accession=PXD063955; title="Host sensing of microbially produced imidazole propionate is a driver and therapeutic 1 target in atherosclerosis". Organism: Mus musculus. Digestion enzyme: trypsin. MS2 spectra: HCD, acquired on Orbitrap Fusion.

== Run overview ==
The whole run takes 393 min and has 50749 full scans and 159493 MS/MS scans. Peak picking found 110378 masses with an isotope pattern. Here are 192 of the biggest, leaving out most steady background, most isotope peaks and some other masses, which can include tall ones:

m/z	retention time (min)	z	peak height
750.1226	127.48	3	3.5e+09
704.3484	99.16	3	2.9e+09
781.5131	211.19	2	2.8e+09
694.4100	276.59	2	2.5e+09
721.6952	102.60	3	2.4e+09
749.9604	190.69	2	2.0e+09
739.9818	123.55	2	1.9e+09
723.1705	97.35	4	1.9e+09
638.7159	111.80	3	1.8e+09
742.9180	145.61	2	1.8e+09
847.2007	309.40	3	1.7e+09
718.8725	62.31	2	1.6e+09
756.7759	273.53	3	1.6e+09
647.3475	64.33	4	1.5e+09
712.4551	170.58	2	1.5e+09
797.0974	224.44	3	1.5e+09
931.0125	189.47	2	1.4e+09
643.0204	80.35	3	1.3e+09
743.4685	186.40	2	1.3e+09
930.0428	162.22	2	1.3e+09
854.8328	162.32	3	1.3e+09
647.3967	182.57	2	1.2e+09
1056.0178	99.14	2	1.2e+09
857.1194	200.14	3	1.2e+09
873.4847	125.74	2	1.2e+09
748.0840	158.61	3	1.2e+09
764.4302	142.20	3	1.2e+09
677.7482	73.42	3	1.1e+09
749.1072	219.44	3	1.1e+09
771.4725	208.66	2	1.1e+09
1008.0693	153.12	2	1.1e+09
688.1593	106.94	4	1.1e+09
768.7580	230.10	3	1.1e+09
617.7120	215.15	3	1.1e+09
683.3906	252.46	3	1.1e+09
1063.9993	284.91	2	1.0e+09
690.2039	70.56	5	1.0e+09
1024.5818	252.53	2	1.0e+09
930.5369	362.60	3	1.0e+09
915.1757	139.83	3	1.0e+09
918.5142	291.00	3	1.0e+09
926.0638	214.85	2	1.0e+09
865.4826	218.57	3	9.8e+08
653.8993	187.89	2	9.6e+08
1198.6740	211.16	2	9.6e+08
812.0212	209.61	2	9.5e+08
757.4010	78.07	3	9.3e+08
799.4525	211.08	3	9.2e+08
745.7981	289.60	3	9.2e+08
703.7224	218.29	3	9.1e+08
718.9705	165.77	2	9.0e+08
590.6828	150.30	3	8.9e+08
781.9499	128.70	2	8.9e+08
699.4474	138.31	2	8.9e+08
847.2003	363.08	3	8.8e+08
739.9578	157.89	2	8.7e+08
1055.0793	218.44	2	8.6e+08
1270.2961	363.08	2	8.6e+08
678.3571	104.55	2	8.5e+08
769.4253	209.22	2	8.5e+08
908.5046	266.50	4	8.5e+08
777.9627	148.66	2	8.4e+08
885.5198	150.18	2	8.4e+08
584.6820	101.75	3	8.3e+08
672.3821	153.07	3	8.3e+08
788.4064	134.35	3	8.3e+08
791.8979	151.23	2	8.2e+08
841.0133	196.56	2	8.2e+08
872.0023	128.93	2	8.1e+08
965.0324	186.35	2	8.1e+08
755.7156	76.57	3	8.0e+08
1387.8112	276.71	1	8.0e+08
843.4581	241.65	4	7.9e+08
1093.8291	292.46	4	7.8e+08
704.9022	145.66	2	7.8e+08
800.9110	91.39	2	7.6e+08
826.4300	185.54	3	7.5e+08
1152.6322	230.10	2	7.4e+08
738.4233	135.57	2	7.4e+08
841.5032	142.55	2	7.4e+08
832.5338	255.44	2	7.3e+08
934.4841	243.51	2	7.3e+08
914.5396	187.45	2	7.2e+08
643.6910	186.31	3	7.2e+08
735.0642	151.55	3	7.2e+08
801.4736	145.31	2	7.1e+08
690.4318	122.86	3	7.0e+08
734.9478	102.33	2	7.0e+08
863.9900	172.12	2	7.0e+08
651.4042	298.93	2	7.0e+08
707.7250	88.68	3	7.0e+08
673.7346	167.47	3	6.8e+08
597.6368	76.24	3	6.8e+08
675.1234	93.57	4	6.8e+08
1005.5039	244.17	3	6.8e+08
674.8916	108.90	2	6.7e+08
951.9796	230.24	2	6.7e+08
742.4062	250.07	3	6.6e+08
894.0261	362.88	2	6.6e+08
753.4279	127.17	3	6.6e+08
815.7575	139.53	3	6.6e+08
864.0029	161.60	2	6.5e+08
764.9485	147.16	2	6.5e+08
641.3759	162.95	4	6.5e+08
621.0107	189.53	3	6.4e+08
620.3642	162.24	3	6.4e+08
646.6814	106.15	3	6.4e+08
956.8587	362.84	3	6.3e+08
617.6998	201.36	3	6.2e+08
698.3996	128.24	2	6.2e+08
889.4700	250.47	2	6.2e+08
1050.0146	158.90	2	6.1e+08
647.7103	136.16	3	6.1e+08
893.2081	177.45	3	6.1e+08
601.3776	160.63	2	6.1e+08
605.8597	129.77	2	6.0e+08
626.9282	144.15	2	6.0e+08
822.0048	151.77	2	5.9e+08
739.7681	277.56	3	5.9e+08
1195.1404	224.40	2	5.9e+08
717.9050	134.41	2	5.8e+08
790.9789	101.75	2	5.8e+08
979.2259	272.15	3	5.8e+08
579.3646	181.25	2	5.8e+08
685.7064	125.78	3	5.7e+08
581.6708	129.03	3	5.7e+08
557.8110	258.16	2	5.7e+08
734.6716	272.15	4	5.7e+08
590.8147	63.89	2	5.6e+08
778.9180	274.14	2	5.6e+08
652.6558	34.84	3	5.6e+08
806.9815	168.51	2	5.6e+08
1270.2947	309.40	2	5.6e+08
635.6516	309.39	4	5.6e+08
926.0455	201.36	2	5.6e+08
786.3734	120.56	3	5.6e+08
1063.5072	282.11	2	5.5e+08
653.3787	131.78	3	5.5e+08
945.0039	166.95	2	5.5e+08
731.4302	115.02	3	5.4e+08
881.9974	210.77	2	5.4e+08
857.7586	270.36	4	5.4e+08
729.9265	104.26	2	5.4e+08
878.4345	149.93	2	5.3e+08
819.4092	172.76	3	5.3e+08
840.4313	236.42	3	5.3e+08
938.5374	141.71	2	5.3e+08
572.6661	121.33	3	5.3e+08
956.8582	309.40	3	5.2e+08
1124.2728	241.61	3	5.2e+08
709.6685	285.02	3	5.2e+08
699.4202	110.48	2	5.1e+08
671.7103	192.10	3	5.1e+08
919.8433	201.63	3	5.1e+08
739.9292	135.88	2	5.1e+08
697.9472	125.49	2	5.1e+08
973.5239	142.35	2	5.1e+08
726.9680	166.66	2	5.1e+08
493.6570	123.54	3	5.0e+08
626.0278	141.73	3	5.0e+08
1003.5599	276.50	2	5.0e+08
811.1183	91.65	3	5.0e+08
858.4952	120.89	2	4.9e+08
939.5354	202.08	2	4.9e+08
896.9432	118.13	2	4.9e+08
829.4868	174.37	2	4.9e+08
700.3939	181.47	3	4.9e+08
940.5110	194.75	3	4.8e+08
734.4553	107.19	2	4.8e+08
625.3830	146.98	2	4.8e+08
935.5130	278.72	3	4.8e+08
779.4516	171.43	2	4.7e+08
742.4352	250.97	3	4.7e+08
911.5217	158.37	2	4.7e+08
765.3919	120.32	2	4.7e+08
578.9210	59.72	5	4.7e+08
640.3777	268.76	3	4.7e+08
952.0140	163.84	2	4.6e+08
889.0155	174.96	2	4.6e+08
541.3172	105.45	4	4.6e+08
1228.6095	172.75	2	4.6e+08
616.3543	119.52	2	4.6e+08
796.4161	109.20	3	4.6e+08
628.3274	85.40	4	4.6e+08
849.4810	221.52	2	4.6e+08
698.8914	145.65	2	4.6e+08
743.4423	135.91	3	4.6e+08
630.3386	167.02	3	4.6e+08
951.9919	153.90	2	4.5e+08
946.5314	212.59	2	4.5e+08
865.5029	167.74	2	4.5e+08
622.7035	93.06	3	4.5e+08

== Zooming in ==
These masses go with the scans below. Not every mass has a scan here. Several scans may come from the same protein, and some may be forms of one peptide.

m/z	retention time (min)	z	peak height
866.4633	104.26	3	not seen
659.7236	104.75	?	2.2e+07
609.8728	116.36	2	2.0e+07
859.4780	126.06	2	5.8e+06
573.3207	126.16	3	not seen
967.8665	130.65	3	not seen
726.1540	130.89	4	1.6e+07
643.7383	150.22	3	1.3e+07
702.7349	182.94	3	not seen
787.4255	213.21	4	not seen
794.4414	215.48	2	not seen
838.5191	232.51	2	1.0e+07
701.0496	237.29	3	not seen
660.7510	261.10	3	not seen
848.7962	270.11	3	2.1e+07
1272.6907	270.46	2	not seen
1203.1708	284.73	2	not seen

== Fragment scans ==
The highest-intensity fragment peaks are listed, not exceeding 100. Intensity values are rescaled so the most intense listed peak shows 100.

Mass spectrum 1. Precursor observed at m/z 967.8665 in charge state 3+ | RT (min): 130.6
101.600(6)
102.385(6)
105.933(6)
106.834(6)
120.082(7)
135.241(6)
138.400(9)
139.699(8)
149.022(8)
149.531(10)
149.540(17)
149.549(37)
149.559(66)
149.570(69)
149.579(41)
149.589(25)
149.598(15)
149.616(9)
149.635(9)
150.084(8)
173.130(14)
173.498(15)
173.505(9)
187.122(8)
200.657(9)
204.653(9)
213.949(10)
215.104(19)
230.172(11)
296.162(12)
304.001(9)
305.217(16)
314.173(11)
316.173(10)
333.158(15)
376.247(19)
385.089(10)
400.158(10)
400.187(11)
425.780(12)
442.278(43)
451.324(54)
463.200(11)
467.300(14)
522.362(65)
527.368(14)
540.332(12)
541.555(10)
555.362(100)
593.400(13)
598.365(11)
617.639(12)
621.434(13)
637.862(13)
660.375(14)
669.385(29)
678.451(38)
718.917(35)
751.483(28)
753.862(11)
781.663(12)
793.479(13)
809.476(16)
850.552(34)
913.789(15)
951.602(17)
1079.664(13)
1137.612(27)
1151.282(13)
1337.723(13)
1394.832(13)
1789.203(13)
Ions assigned:
| m/z | ion |
|---|---|
| 451.324 | y1 +K[+304.2071] |
| 522.362 | y2 +A |
| 621.434 | y3 +V |
| 678.451 | y4 +G |
| 793.479 | y5 +D |
| 1137.612 | y8 +TQD |
| 1337.723 | y10 +SL |
| 442.278 | b1 +[+304.2071]-H |
| 555.362 | b2 +I |
| 751.483 | b4 +PV |
| 376.247 | b4++ |
| 850.552 | b5 +V |
| 425.780 | b5++ |
| 951.602 | b6 +T |
| 1079.664 | b7 +Q |
| 540.332 | b7++ |
| 669.385 | b10++ +GSN |
| 718.917 | b11++ +V |
| 467.300 | b6-H2O++ |
| 660.375 | b10-H2O++ |
| 527.368 | a2 |
| 305.217 | intact tag |
Leading candidate: [+304.2071]-HIPVVTQGSNVQSLTQDDGVAK[+304.2071]
Conf.: firm
From: Complement C3 (C3, Q2UVX4, Bos taurus), a common contaminant

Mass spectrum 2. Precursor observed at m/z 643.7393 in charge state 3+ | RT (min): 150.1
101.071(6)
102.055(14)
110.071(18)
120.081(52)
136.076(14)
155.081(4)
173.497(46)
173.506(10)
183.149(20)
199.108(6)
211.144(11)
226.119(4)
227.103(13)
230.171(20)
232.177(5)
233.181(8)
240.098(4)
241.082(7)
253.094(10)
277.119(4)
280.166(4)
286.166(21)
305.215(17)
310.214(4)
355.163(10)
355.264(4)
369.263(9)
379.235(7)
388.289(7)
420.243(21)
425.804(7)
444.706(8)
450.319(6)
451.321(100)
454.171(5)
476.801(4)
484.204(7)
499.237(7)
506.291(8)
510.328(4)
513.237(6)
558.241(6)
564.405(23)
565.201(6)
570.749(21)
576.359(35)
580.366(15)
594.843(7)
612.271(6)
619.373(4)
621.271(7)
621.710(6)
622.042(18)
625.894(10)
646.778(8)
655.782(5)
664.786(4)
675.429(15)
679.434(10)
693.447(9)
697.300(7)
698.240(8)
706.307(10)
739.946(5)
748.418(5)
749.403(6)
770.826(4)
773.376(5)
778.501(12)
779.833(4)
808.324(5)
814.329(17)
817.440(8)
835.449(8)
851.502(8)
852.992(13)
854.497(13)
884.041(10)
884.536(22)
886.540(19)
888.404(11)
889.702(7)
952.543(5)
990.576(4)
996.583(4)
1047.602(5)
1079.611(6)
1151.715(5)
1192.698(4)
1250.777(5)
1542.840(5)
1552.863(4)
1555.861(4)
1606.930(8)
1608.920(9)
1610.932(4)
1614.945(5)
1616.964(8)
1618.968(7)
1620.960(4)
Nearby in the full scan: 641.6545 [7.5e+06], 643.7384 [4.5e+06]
Ions assigned:
| m/z | ion |
|---|---|
| 451.321 | y1 +K[+304.2071] |
| 580.366 | y2 +E |
| 679.434 | y3 +V |
| 778.501 | y4 +V |
| 1079.611 | y6 +WD |
| 1192.698 | y7 +I |
| 369.263 | b1++ +[+304.2071]-K[+304.2071] |
| 425.804 | b2++ +I |
| 1151.715 | b4 +WD |
| 576.359 | b4++ |
| 1250.777 | b5 +V |
| 625.894 | b5++ |
| 675.429 | b6++ +V |
| 739.946 | b7++ +E |
| 510.328 | b3-NH3++ |
| 102.055 | imm E |
| 305.215 | intact tag |
Leading candidate: [+304.2071]-K[+304.2071]IWDVVEK[+304.2071]
Conf.: firm
From: Complement C3 (C3, Q2UVX4, Bos taurus), a common contaminant

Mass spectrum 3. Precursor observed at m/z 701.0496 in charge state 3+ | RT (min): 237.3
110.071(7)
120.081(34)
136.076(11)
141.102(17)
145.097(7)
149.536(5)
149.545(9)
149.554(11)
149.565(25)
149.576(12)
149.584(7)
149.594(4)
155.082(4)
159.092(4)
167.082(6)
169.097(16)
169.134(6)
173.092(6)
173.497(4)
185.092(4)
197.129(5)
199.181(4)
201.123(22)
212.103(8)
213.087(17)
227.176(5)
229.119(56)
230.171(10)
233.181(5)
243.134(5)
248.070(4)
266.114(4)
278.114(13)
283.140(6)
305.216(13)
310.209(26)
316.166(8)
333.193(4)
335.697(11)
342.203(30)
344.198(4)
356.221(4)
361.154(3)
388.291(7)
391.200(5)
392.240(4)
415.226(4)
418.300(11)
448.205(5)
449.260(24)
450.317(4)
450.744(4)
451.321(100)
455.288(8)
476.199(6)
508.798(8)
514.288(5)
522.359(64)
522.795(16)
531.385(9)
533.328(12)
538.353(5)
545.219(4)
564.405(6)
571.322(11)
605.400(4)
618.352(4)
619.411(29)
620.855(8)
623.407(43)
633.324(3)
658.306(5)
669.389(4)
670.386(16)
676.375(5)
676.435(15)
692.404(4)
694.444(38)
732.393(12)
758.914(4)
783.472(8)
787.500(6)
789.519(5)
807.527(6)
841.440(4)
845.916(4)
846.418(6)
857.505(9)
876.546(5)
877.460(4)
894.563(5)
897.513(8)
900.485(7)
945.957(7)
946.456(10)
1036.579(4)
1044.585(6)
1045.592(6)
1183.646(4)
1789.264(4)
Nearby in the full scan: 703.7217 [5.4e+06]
Ions assigned:
| m/z | ion |
|---|---|
| 451.321 | y1 +K[+304.2071] |
| 522.359 | y2 +A |
| 623.407 | y3 +T |
| 694.444 | y4 +A |
| 807.527 | y5 +L |
| 894.563 | y6 +S |
| 229.119 | b2 +VE |
| 342.203 | b3 +L |
| 455.288 | b4 +L |
| 618.352 | b5 +Y |
| 732.393 | b6 +N |
| 900.485 | b8 +PA |
| 605.400 | y3-H2O |
| 676.435 | y4-H2O |
| 789.519 | y5-H2O |
| 876.546 | y6-H2O |
| 1036.579 | y7-H2O |
| 1183.646 | y8-H2O |
| 676.375 | y10-H2O++ |
| 201.123 | a2 |
| 141.102 | internal-PA-CO |
| 145.097 | internal-AT-CO |
| 155.082 | internal-AT-H2O |
| 169.097 | internal-PA |
| 173.092 | internal-AT |
| 199.181 | internal-LL-CO |
| 212.103 | internal-NP |
| 227.176 | internal-LL |
| 243.134 | internal-EL |
| 248.070 | internal-C[+57.0215]S |
| 278.114 | internal-YN |
| 283.140 | internal-NPA |
| 316.166 | internal-PAF |
| 356.221 | internal-ELL |
| 361.154 | internal-C[+57.0215]SL |
| 391.200 | internal-LYN |
| 476.199 | internal-PAFC[+57.0215] |
| 120.081 | imm F |
| 136.076 | imm Y |
| 305.216 | intact tag |
Leading candidate: VELLYNPAFC[+57.0215]SLATAK[+304.2071]
Conf.: firm
From: Complement C3 (C3, Q2UVX4, Bos taurus), a common contaminant

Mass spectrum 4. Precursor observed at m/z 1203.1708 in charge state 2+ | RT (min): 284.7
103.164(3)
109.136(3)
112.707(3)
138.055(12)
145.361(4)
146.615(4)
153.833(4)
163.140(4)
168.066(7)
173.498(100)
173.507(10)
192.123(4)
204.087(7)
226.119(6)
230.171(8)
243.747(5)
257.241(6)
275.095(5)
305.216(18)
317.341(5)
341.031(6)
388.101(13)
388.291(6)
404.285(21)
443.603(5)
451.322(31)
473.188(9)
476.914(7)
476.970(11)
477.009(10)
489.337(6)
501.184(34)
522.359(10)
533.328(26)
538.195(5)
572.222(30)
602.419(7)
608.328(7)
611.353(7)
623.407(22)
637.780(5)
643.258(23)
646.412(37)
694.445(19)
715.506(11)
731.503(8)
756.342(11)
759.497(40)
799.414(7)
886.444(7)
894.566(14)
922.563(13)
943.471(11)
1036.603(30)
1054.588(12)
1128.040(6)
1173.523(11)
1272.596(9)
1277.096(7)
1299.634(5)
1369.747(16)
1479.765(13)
Compared with scan 3, this peptide measures about 304.20 Da heavier. Shared peaks include scan 3's y1, y2, y3, y4 and y6. Shifted by that mass: scan 3's b2 to 533.328, b3 to 646.412, b4 to 759.497, b5 to 922.563, b6 to 1036.603.
Ions assigned:
| m/z | ion |
|---|---|
| 451.322 | y1 +K[+304.2071] |
| 522.359 | y2 +A |
| 623.407 | y3 +T |
| 694.445 | y4 +A |
| 894.566 | y6 +SL |
| 1054.588 | y7 +C[+57.0215] |
| 1369.747 | y10 +PAF |
| 404.285 | b1 +[+304.2071]-V |
| 533.328 | b2 +E |
| 646.412 | b3 +L |
| 759.497 | b4 +L |
| 922.563 | b5 +Y |
| 1036.603 | b6 +N |
| 731.503 | a4 |
| 305.216 | intact tag |
Leading candidate: [+304.2071]-VELLYNPAFC[+57.0215]SLATAK[+304.2071]
Conf.: firm
From: Complement C3 (C3, Q2UVX4, Bos taurus), a common contaminant

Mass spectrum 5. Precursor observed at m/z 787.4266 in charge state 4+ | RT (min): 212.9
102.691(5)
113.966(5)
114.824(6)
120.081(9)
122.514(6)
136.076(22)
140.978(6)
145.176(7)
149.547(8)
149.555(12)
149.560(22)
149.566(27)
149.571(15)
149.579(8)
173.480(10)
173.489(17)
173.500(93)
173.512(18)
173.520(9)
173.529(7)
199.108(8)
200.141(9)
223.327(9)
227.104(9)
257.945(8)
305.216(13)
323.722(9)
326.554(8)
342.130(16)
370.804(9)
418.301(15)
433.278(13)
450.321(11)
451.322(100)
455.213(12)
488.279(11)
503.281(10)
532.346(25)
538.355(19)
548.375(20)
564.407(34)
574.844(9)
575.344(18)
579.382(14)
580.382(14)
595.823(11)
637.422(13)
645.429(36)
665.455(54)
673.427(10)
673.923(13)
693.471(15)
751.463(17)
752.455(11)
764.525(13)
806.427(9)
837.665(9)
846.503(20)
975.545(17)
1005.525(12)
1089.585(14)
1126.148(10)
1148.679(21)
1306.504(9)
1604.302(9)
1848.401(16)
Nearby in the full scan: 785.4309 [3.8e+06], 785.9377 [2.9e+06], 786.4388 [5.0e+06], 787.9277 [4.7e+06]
Ions assigned:
| m/z | ion |
|---|---|
| 451.322 | y1 +K[+304.2071] |
| 564.407 | y2 +I |
| 665.455 | y3 +T |
| 764.525 | y4 +V |
| 433.278 | b1 +[+304.2071]-Q |
| 532.346 | b2 +V |
| 645.429 | b3 +L |
| 846.503 | b5 +SN |
| 975.545 | b6 +E |
| 1089.585 | b7 +N |
| 136.076 | imm Y |
| 305.216 | intact tag |
Leading candidate: [+304.2071]-QVLSNENTQLNSNN[+0.9840]GYLSTVTIK[+304.2071]
Conf.: tentative
Lower-ranked matches: [+304.2071]-QVLSNENTQLN[+0.9840]SNNGYLSTVTIK[+304.2071] (speculative); [+304.2071]-QVLSNENTQLNSN[+0.9840]NGYLSTVTIK[+304.2071] (speculative)
From: Complement C3 (C3, Q2UVX4, Bos taurus), a common contaminant

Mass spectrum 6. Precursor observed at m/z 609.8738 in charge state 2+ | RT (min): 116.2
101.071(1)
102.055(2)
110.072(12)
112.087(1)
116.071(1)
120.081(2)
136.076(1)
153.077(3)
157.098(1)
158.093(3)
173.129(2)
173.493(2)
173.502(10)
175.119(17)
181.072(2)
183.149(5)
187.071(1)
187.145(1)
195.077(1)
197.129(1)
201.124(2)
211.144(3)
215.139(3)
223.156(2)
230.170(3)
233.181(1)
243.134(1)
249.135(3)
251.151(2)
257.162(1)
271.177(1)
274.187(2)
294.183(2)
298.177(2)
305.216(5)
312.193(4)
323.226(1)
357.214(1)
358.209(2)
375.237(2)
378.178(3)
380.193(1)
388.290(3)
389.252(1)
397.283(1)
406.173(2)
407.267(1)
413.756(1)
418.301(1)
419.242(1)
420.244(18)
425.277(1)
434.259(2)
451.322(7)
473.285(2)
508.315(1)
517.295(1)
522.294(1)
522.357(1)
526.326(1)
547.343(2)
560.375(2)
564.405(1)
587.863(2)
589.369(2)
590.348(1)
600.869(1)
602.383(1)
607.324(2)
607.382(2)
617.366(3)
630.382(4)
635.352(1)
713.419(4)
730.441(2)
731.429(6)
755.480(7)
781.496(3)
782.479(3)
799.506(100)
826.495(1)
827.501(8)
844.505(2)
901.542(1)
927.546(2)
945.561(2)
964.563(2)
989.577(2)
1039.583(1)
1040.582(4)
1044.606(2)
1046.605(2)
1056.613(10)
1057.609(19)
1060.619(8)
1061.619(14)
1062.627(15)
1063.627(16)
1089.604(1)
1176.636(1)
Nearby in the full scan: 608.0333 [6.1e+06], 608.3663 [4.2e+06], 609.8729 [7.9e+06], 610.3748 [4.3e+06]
Ions assigned:
| m/z | ion |
|---|---|
| 175.119 | y1 +R |
| 274.187 | y2 +V |
| 375.237 | y3 +T |
| 589.369 | y5 +TI |
| 799.506 | y7 +PL |
| 420.244 | b1 +[+304.2071]-D |
| 517.295 | b2 +P |
| 630.382 | b3 +L |
| 731.429 | b4 +T |
| 844.505 | b5 +I |
| 945.561 | b6 +T |
| 158.093 | y1-NH3 |
| 257.162 | y2-NH3 |
| 358.209 | y3-NH3 |
| 781.496 | y7-H2O |
| 782.479 | y7-NH3 |
| 713.419 | b4-H2O |
| 826.495 | b5-H2O |
| 927.546 | b6-H2O |
| 602.383 | a3 |
| 600.869 | prec-H2O++ |
| 173.129 | internal-TV-CO |
| 183.149 | internal-PL-CO |
| 187.145 | internal-LT-CO |
| 197.129 | internal-LT-H2O |
| 201.124 | internal-TV |
| 211.144 | internal-PL |
| 215.139 | internal-LT |
| 294.183 | internal-PLT-H2O |
| 312.193 | internal-PLT |
| 425.277 | internal-PLTI |
| 526.326 | internal-PLTIT |
| 112.087 | imm R-NH3 |
| 305.216 | intact tag |
Leading candidate: [+304.2071]-DPLTITVR
Conf.: firm
From: Complement C3 (C3, Q2UVX4, Bos taurus), a common contaminant

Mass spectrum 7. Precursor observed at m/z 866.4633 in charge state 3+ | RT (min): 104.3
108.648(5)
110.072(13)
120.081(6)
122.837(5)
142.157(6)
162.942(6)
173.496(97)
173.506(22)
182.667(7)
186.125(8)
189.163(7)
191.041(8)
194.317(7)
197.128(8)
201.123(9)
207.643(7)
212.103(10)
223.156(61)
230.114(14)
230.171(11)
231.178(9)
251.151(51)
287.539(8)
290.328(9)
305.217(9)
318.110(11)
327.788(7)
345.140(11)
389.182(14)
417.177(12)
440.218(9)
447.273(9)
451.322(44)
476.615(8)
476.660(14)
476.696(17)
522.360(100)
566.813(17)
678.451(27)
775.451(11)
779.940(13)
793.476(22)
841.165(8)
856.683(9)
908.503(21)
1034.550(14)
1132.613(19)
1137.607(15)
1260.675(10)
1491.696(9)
Against scan 1, this peptide measures about 304.21 Da lighter. Shared peaks include scan 1's y1, y2, y4, y5 and y8. Shifted by that mass, divided by the ion's charge: scan 1's b2 to 251.151, b4 to 447.273, b7 to 775.451, b11++ to 566.813.
Ions assigned:
| m/z | ion |
|---|---|
| 451.322 | y1 +K[+304.2071] |
| 522.360 | y2 +A |
| 678.451 | y4 +GV |
| 793.476 | y5 +D |
| 908.503 | y6 +D |
| 1137.607 | y8 +TQ |
| 251.151 | b2 +HI |
| 447.273 | b4 +PV |
| 775.451 | b7 +VTQ |
| 1132.613 | b11 |
| 566.813 | b11++ |
| 1260.675 | b12 +Q |
| 223.156 | a2 |
| 197.128 | internal-PV |
| 201.123 | internal-VT |
| 212.103 | internal-TQ-H2O |
| 230.114 | internal-TQ |
| 345.140 | internal-TQD |
| 110.072 | imm H |
| 305.217 | intact tag |
Leading candidate: HIPVVTQGSNVQSLTQDDGVAK[+304.2071]
Conf.: firm
From: Complement C3 (C3, Q2UVX4, Bos taurus), a common contaminant

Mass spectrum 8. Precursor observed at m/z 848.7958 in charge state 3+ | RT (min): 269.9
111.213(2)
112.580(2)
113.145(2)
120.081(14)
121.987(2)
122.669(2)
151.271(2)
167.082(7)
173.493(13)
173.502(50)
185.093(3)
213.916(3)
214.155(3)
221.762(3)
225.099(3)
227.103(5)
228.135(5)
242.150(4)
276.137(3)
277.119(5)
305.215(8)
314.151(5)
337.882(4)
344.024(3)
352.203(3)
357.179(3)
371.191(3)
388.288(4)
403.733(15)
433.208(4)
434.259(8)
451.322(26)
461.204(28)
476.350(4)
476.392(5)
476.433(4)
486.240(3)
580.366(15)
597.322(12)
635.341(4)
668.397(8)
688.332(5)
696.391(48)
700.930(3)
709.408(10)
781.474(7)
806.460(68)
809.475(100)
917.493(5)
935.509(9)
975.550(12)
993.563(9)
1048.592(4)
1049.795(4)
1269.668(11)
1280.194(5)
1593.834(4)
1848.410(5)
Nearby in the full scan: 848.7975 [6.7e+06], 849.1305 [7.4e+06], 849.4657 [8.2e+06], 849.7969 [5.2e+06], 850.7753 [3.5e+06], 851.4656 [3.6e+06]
Ions assigned:
| m/z | ion |
|---|---|
| 451.322 | y1 +K[+304.2071] |
| 580.366 | y2 +E |
| 709.408 | y3 +E |
| 806.460 | y4 +P |
| 403.733 | y4++ |
| 935.509 | y5 +E |
| 1048.592 | y6 +L |
| 434.259 | b1 +[+304.2071]-E |
| 597.322 | b2 +Y |
| 696.391 | b3 +V |
| 809.475 | b4 +L |
| 993.563 | b6 +PS |
| 1269.668 | b8 +FE |
| 917.493 | y5-H2O |
| 975.550 | b6-H2O |
| 668.397 | a3 |
| 167.082 | internal-PS-H2O |
| 185.093 | internal-PS |
| 214.155 | internal-QL-CO |
| 227.103 | internal-EP |
| 228.135 | internal-VQ |
| 242.150 | internal-QL |
| 277.119 | internal-FE |
| 357.179 | internal-EVQ |
| 371.191 | internal-QLE |
| 461.204 | internal-PSFE |
| 688.332 | internal-PSFEVQ |
| 120.081 | imm F |
| 305.215 | intact tag |
Leading candidate: [+304.2071]-EYVLPSFEVQLEPEEK[+304.2071]
Conf.: firm
From: Complement C3 (C3, Q2UVX4, Bos taurus), a common contaminant

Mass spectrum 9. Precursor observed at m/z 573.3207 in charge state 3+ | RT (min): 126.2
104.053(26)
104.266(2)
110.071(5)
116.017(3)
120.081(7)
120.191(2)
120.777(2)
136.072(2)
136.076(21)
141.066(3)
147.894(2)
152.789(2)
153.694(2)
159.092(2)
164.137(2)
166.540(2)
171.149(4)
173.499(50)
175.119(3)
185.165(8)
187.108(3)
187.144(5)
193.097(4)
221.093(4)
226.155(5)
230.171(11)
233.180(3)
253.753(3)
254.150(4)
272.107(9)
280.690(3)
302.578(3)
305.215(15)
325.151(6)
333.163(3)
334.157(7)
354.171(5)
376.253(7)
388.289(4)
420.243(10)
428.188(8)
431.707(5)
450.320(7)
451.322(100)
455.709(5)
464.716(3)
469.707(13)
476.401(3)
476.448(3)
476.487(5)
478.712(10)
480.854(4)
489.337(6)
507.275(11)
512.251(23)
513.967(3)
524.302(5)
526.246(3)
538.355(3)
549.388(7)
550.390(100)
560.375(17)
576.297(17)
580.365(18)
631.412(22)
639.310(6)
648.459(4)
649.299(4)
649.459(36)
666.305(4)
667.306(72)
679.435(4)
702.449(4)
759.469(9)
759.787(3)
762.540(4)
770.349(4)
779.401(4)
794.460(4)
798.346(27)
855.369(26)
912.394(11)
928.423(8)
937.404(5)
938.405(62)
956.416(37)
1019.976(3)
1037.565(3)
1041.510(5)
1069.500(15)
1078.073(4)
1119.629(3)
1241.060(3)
Ions assigned:
| m/z | ion |
|---|---|
| 451.322 | y1 +K[+304.2071] |
| 550.390 | y2 +V |
| 649.459 | y3 +V |
| 762.540 | y4 +L |
| 420.243 | b1 +[+304.2071]-D |
| 507.275 | b2 +S |
| 667.306 | b3 +C[+57.0215] |
| 798.346 | b4 +M |
| 855.369 | b5 +G |
| 956.416 | b6 +T |
| 1069.500 | b7 +L |
| 649.299 | b3-H2O |
| 938.405 | b6-H2O |
| 639.310 | a3 |
| 770.349 | a4 |
| 928.423 | a6 |
| 1041.510 | a7 |
| 104.053 | imm M |
| 305.215 | intact tag |
Leading candidate: [+304.2071]-DSC[+57.0215]MGTLVVK[+304.2071]
Conf.: firm
From: Complement C3 (C3, Q2UVX4, Bos taurus), a common contaminant

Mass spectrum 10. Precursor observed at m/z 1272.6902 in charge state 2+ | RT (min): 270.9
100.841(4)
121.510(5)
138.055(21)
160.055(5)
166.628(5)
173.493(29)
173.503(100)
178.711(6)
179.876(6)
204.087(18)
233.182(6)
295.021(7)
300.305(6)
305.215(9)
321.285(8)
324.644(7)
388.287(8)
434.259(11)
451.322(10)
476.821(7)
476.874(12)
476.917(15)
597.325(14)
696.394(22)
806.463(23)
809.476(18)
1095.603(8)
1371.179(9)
Same neutral mass as scan 8, in a different charge state. Shared peaks include scan 8's b1, b2, b3, b4, y1 and y4.
Ions assigned:
| m/z | ion |
|---|---|
| 451.322 | y1 +K[+304.2071] |
| 806.463 | y4 +PEE |
| 434.259 | b1 +[+304.2071]-E |
| 597.325 | b2 +Y |
| 696.394 | b3 +V |
| 809.476 | b4 +L |
| 305.215 | intact tag |
Leading candidate: [+304.2071]-EYVLPSFEVQLEPEEK[+304.2071]
Conf.: good
From: Complement C3 (C3, Q2UVX4, Bos taurus), a common contaminant

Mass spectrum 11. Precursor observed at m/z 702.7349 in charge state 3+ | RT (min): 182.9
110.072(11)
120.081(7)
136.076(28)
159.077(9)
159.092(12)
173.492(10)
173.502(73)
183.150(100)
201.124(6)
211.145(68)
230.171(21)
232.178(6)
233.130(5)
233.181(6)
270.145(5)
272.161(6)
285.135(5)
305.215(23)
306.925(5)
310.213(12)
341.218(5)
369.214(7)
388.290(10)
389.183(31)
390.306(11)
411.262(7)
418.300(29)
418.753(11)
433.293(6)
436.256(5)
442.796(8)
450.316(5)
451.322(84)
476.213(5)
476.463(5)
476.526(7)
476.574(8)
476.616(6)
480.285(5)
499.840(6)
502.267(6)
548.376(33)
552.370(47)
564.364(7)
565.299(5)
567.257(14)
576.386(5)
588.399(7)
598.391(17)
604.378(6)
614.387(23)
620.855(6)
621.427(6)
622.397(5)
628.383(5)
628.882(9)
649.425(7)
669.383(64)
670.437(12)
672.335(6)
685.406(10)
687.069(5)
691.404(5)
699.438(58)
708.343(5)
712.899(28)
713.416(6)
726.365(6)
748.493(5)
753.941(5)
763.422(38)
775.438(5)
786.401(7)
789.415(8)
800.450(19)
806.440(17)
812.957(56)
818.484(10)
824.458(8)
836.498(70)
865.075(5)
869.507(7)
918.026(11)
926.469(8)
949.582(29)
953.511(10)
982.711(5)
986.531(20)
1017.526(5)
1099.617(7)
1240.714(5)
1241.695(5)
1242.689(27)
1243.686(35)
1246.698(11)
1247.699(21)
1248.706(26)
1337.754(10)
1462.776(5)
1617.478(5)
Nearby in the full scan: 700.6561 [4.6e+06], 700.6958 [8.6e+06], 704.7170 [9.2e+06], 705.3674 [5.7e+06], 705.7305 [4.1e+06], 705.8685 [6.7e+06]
Ions assigned:
| m/z | ion |
|---|---|
| 451.322 | y1 +K[+304.2071] |
| 552.370 | y2 +T |
| 699.438 | y3 +F |
| 836.498 | y4 +H |
| 418.753 | y4++ |
| 949.582 | y5 +I |
| 1240.714 | y7 +YQ |
| 620.855 | y7++ |
| 1337.754 | y8 +P |
| 669.383 | y8++ |
| 712.899 | y9++ +S |
| 763.422 | y10++ +T |
| 812.957 | y11++ +V |
| 869.507 | y12++ +I |
| 918.026 | y13++ +P |
| 159.077 | b2 +TG |
| 272.161 | b3 +I |
| 369.214 | b4 +P |
| 341.218 | y3-H2O++ |
| 818.484 | y4-H2O |
| 310.213 | internal-PIV |
| 389.183 | internal-PYQ |
| 411.262 | internal-PIVT |
| 476.213 | internal-SPYQ |
| 502.267 | internal-PYQI |
| 786.401 | internal-PYQIHF |
| 110.072 | imm H |
| 120.081 | imm F |
| 136.076 | imm Y |
| 305.215 | intact tag |
Leading candidate: TGIPIVTSPYQIHFTK[+304.2071]
Conf.: firm
From: Complement C3 (C3, Q2UVX4, Bos taurus), a common contaminant

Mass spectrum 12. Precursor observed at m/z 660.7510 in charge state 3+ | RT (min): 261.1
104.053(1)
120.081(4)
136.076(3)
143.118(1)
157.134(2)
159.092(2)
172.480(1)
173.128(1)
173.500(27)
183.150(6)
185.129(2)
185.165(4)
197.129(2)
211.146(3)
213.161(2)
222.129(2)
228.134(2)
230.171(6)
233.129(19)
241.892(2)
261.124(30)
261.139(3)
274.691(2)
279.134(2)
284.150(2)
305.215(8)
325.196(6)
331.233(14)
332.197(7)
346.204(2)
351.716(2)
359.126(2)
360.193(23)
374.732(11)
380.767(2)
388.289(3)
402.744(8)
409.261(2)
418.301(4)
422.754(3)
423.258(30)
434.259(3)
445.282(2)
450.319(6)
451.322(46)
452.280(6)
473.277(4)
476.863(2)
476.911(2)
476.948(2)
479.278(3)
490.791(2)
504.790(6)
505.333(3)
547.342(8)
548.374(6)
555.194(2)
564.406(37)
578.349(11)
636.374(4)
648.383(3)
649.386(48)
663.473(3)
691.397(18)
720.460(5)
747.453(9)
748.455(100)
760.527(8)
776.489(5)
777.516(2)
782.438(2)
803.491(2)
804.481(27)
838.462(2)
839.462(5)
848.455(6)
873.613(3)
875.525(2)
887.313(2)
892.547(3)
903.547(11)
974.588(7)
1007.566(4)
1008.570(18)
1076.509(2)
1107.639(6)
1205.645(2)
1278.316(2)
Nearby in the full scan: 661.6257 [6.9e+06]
Ions assigned:
| m/z | ion |
|---|---|
| 451.322 | y1 +K[+304.2071] |
| 564.406 | y2 +L |
| 331.233 | y3++ +P |
| 760.527 | y4 +V |
| 380.767 | y4++ |
| 873.613 | y5 +I |
| 479.278 | b2 +[+304.2071]-SS |
| 578.349 | b3 +V |
| 649.386 | b4 +A |
| 748.455 | b5 +V |
| 1008.570 | b7 +PY |
| 1107.639 | b8 +V |
| 720.460 | a5 |
| 183.150 | internal-PL-CO |
| 185.165 | internal-VI-CO |
| 197.129 | internal-VP |
| 211.146 | internal-PL |
| 213.161 | internal-VI |
| 233.129 | internal-PY-CO |
| 261.124 | internal-PY |
| 360.193 | internal-VPY |
| 473.277 | internal-PYVI |
| 136.076 | imm Y |
| 305.215 | intact tag |
Leading candidate: [+304.2071]-SSVAVPYVIVPLK[+304.2071]
Conf.: firm
From: Complement C3 (C3, Q2UVX4, Bos taurus), a common contaminant

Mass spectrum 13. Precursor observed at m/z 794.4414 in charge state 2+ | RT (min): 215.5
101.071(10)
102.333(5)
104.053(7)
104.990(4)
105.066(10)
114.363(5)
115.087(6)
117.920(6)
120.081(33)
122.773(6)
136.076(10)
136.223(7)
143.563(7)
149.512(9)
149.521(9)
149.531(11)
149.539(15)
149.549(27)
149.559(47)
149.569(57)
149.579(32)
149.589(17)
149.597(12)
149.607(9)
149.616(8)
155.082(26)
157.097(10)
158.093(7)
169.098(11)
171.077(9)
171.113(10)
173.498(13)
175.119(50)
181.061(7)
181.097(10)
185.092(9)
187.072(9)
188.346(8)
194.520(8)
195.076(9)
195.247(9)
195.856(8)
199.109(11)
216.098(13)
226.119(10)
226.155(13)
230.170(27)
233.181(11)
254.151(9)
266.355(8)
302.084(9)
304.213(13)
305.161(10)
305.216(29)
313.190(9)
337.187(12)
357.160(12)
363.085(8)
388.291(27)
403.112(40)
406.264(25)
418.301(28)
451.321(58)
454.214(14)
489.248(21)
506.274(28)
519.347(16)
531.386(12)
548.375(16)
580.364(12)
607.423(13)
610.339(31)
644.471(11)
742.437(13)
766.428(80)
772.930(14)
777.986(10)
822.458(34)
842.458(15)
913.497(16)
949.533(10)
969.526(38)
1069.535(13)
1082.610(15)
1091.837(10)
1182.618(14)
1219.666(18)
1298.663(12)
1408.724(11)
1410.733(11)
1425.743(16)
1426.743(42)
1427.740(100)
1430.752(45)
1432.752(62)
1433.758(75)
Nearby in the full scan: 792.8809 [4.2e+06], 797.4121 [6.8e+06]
Ions assigned:
| m/z | ion |
|---|---|
| 175.119 | y1 +R |
| 506.274 | y4 +PSF |
| 766.428 | y6 +FI |
| 1069.535 | y9 +TSD |
| 1182.618 | y10 +I |
| 406.264 | b1 +[+304.2071]-T |
| 519.347 | b2 +I |
| 822.458 | b5 +TSD |
| 969.526 | b6 +F |
| 1082.610 | b7 +I |
| 158.093 | y1-NH3 |
| 305.161 | y2-NH3 |
| 489.248 | y4-NH3 |
| 120.081 | imm F |
| 305.216 | intact tag |
Leading candidate: [+304.2071]-TITSDFIPSFR
Conf.: firm
From: Complement C3 (C3, Q2UVX4, Bos taurus), a common contaminant

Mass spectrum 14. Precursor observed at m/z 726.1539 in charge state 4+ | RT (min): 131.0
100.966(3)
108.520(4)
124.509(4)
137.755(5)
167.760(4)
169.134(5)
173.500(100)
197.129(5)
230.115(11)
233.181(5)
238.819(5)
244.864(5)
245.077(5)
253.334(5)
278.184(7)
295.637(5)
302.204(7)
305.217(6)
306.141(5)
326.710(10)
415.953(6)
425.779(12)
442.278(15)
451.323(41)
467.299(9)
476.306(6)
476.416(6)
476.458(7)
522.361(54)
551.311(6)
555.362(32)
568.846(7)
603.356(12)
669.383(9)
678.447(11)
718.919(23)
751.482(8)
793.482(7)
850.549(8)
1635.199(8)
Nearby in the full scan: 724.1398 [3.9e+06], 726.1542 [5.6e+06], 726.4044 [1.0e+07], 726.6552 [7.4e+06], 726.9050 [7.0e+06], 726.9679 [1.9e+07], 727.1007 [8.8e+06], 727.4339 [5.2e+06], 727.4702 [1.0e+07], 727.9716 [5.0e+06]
The same neutral mass as scan 1, at another charge and at about the same time. The peaks in common include that scan's b5, b5++, b10++, b11++, y1, y2, y4 and y5.
Ions assigned:
| m/z | ion |
|---|---|
| 451.323 | y1 +K[+304.2071] |
| 522.361 | y2 +A |
| 678.447 | y4 +GV |
| 793.482 | y5 +D |
| 442.278 | b1 +[+304.2071]-H |
| 555.362 | b2 +I |
| 278.184 | b2++ |
| 326.710 | b3++ +P |
| 751.482 | b4 +V |
| 850.549 | b5 +V |
| 425.779 | b5++ |
| 476.306 | b6++ +T |
| 568.846 | b8++ +QG |
| 669.383 | b10++ +SN |
| 718.919 | b11++ +V |
| 467.299 | b6-H2O++ |
| 603.356 | b9-H2O++ |
| 169.134 | internal-PV-CO |
| 197.129 | internal-PV |
| 230.115 | internal-TQ |
| 305.217 | intact tag |
Leading candidate: [+304.2071]-HIPVVTQGSNVQSLTQDDGVAK[+304.2071]
Conf.: firm
From: Complement C3 (C3, Q2UVX4, Bos taurus), a common contaminant

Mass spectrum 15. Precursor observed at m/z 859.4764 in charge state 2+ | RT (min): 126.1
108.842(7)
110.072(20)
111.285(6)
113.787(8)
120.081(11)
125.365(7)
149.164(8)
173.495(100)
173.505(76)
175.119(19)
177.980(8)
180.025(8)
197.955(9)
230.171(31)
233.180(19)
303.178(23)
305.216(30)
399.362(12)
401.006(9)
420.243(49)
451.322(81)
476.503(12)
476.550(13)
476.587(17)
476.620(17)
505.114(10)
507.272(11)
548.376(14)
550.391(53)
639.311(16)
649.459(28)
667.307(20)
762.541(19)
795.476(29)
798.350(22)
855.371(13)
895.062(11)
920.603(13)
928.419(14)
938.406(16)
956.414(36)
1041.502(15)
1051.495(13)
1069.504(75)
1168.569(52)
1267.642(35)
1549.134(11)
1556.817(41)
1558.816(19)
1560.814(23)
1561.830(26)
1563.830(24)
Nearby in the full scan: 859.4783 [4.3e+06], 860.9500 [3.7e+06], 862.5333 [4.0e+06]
The same neutral mass as scan 9, in a different charge state and at about the same time. Recurring here: scan 9's b4, b5, b6, b7, y1, y2, y3 and y4.
Ions assigned:
| m/z | ion |
|---|---|
| 451.322 | y1 +K[+304.2071] |
| 550.391 | y2 +V |
| 649.459 | y3 +V |
| 762.541 | y4 +L |
| 420.243 | b1 +[+304.2071]-D |
| 507.272 | b2 +S |
| 667.307 | b3 +C[+57.0215] |
| 798.350 | b4 +M |
| 855.371 | b5 +G |
| 956.414 | b6 +T |
| 1069.504 | b7 +L |
| 1168.569 | b8 +V |
| 1267.642 | b9 +V |
| 938.406 | b6-H2O |
| 1051.495 | b7-H2O |
| 639.311 | a3 |
| 928.419 | a6 |
| 1041.502 | a7 |
| 305.216 | intact tag |
Leading candidate: [+304.2071]-DSC[+57.0215]MGTLVVK[+304.2071]
Conf.: firm
From: Complement C3 (C3, Q2UVX4, Bos taurus), a common contaminant

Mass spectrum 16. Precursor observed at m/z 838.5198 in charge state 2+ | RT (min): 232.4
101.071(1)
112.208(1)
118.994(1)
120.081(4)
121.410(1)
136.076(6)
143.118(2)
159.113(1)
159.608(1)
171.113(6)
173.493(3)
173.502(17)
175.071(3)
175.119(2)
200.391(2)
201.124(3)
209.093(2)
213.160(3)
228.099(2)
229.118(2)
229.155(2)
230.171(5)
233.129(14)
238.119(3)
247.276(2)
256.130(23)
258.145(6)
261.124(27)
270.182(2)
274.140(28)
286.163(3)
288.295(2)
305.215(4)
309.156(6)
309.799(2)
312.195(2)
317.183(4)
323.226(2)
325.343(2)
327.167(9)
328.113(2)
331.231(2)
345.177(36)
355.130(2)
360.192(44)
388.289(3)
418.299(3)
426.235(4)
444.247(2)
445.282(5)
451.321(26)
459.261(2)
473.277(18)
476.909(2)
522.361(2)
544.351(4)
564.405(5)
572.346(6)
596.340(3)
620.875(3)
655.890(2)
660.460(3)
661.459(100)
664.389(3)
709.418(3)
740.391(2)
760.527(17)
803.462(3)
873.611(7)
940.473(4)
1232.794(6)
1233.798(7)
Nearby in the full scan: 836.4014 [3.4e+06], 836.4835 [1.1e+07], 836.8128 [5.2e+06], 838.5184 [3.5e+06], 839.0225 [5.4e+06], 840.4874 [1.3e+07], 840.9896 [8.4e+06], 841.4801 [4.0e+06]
Against scan 12, the neutral mass is about 304.21 Da lighter. Recurring here: scan 12's y1, y2, y4 and y5. Shifted by that mass: that scan's b2 to 175.071, b3 to 274.140, b4 to 345.177, b5 to 444.247.
Ions assigned:
| m/z | ion |
|---|---|
| 451.321 | y1 +K[+304.2071] |
| 564.405 | y2 +L |
| 661.459 | y3 +P |
| 760.527 | y4 +V |
| 873.611 | y5 +I |
| 1232.794 | y8 +PYV |
| 175.071 | b2 +SS |
| 274.140 | b3 +V |
| 345.177 | b4 +A |
| 444.247 | b5 +V |
| 256.130 | b3-H2O |
| 327.167 | b4-H2O |
| 426.235 | b5-H2O |
| 317.183 | a4 |
| 143.118 | internal-VA-CO |
| 171.113 | internal-VA |
| 213.160 | internal-VI |
| 233.129 | internal-PY-CO |
| 258.145 | internal-SVA |
| 261.124 | internal-PY |
| 270.182 | internal-VAV |
| 360.192 | internal-VPY |
| 459.261 | internal-VPYV |
| 473.277 | internal-PYVI |
| 572.346 | internal-PYVIV |
| 136.076 | imm Y |
| 305.215 | intact tag |
| 1233.798 | y8 M+1 |
Leading candidate: SSVAVPYVIVPLK[+304.2071]
Conf.: firm
From: Complement C3 (C3, Q2UVX4, Bos taurus), a common contaminant

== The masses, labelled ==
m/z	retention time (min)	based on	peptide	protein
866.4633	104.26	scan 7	HIPVVTQGSNVQSLTQDDGVAK[+304.2071]	C3 of Bos taurus, a contaminant
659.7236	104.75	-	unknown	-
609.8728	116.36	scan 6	[+304.2071]-DPLTITVR	C3 of Bos taurus, a contaminant
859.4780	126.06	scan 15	[+304.2071]-DSC[+57.0215]MGTLVVK[+304.2071]	C3 of Bos taurus, a contaminant
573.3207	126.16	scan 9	[+304.2071]-DSC[+57.0215]MGTLVVK[+304.2071]	C3 of Bos taurus, a contaminant
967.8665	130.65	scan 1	[+304.2071]-HIPVVTQGSNVQSLTQDDGVAK[+304.2071]	C3 of Bos taurus, a contaminant
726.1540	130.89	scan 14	[+304.2071]-HIPVVTQGSNVQSLTQDDGVAK[+304.2071]	C3 of Bos taurus, a contaminant
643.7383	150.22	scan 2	[+304.2071]-K[+304.2071]IWDVVEK[+304.2071]	C3 of Bos taurus, a contaminant
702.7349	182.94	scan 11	TGIPIVTSPYQIHFTK[+304.2071]	C3 of Bos taurus, a contaminant
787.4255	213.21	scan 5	[+304.2071]-QVLSNENTQLNSNN[+0.9840]GYLSTVTIK[+304.2071] (uncertain)	C3 of Bos taurus, a contaminant
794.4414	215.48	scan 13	[+304.2071]-TITSDFIPSFR	C3 of Bos taurus, a contaminant
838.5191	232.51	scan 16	SSVAVPYVIVPLK[+304.2071]	C3 of Bos taurus, a contaminant
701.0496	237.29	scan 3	VELLYNPAFC[+57.0215]SLATAK[+304.2071]	C3 of Bos taurus, a contaminant
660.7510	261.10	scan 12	[+304.2071]-SSVAVPYVIVPLK[+304.2071]	C3 of Bos taurus, a contaminant
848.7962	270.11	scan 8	[+304.2071]-EYVLPSFEVQLEPEEK[+304.2071]	C3 of Bos taurus, a contaminant
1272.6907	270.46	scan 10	[+304.2071]-EYVLPSFEVQLEPEEK[+304.2071]	C3 of Bos taurus, a contaminant
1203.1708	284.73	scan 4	[+304.2071]-VELLYNPAFC[+57.0215]SLATAK[+304.2071]	C3 of Bos taurus, a contaminant

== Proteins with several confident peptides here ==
- Scans 1, 2, 3, 4, 5, 6, 7, 8, 9, 10, 11, 12, 13, 14, 15 and 16: 10 peptides of Complement C3 (C3, Q2UVX4, Bos taurus), a common contaminant. These scans cover residues 67-89, 225-240, 343-358, 385-406, 416-423, 518-528, 555-564, 613-620, 863-878 and 891-903 of its 1661 residues.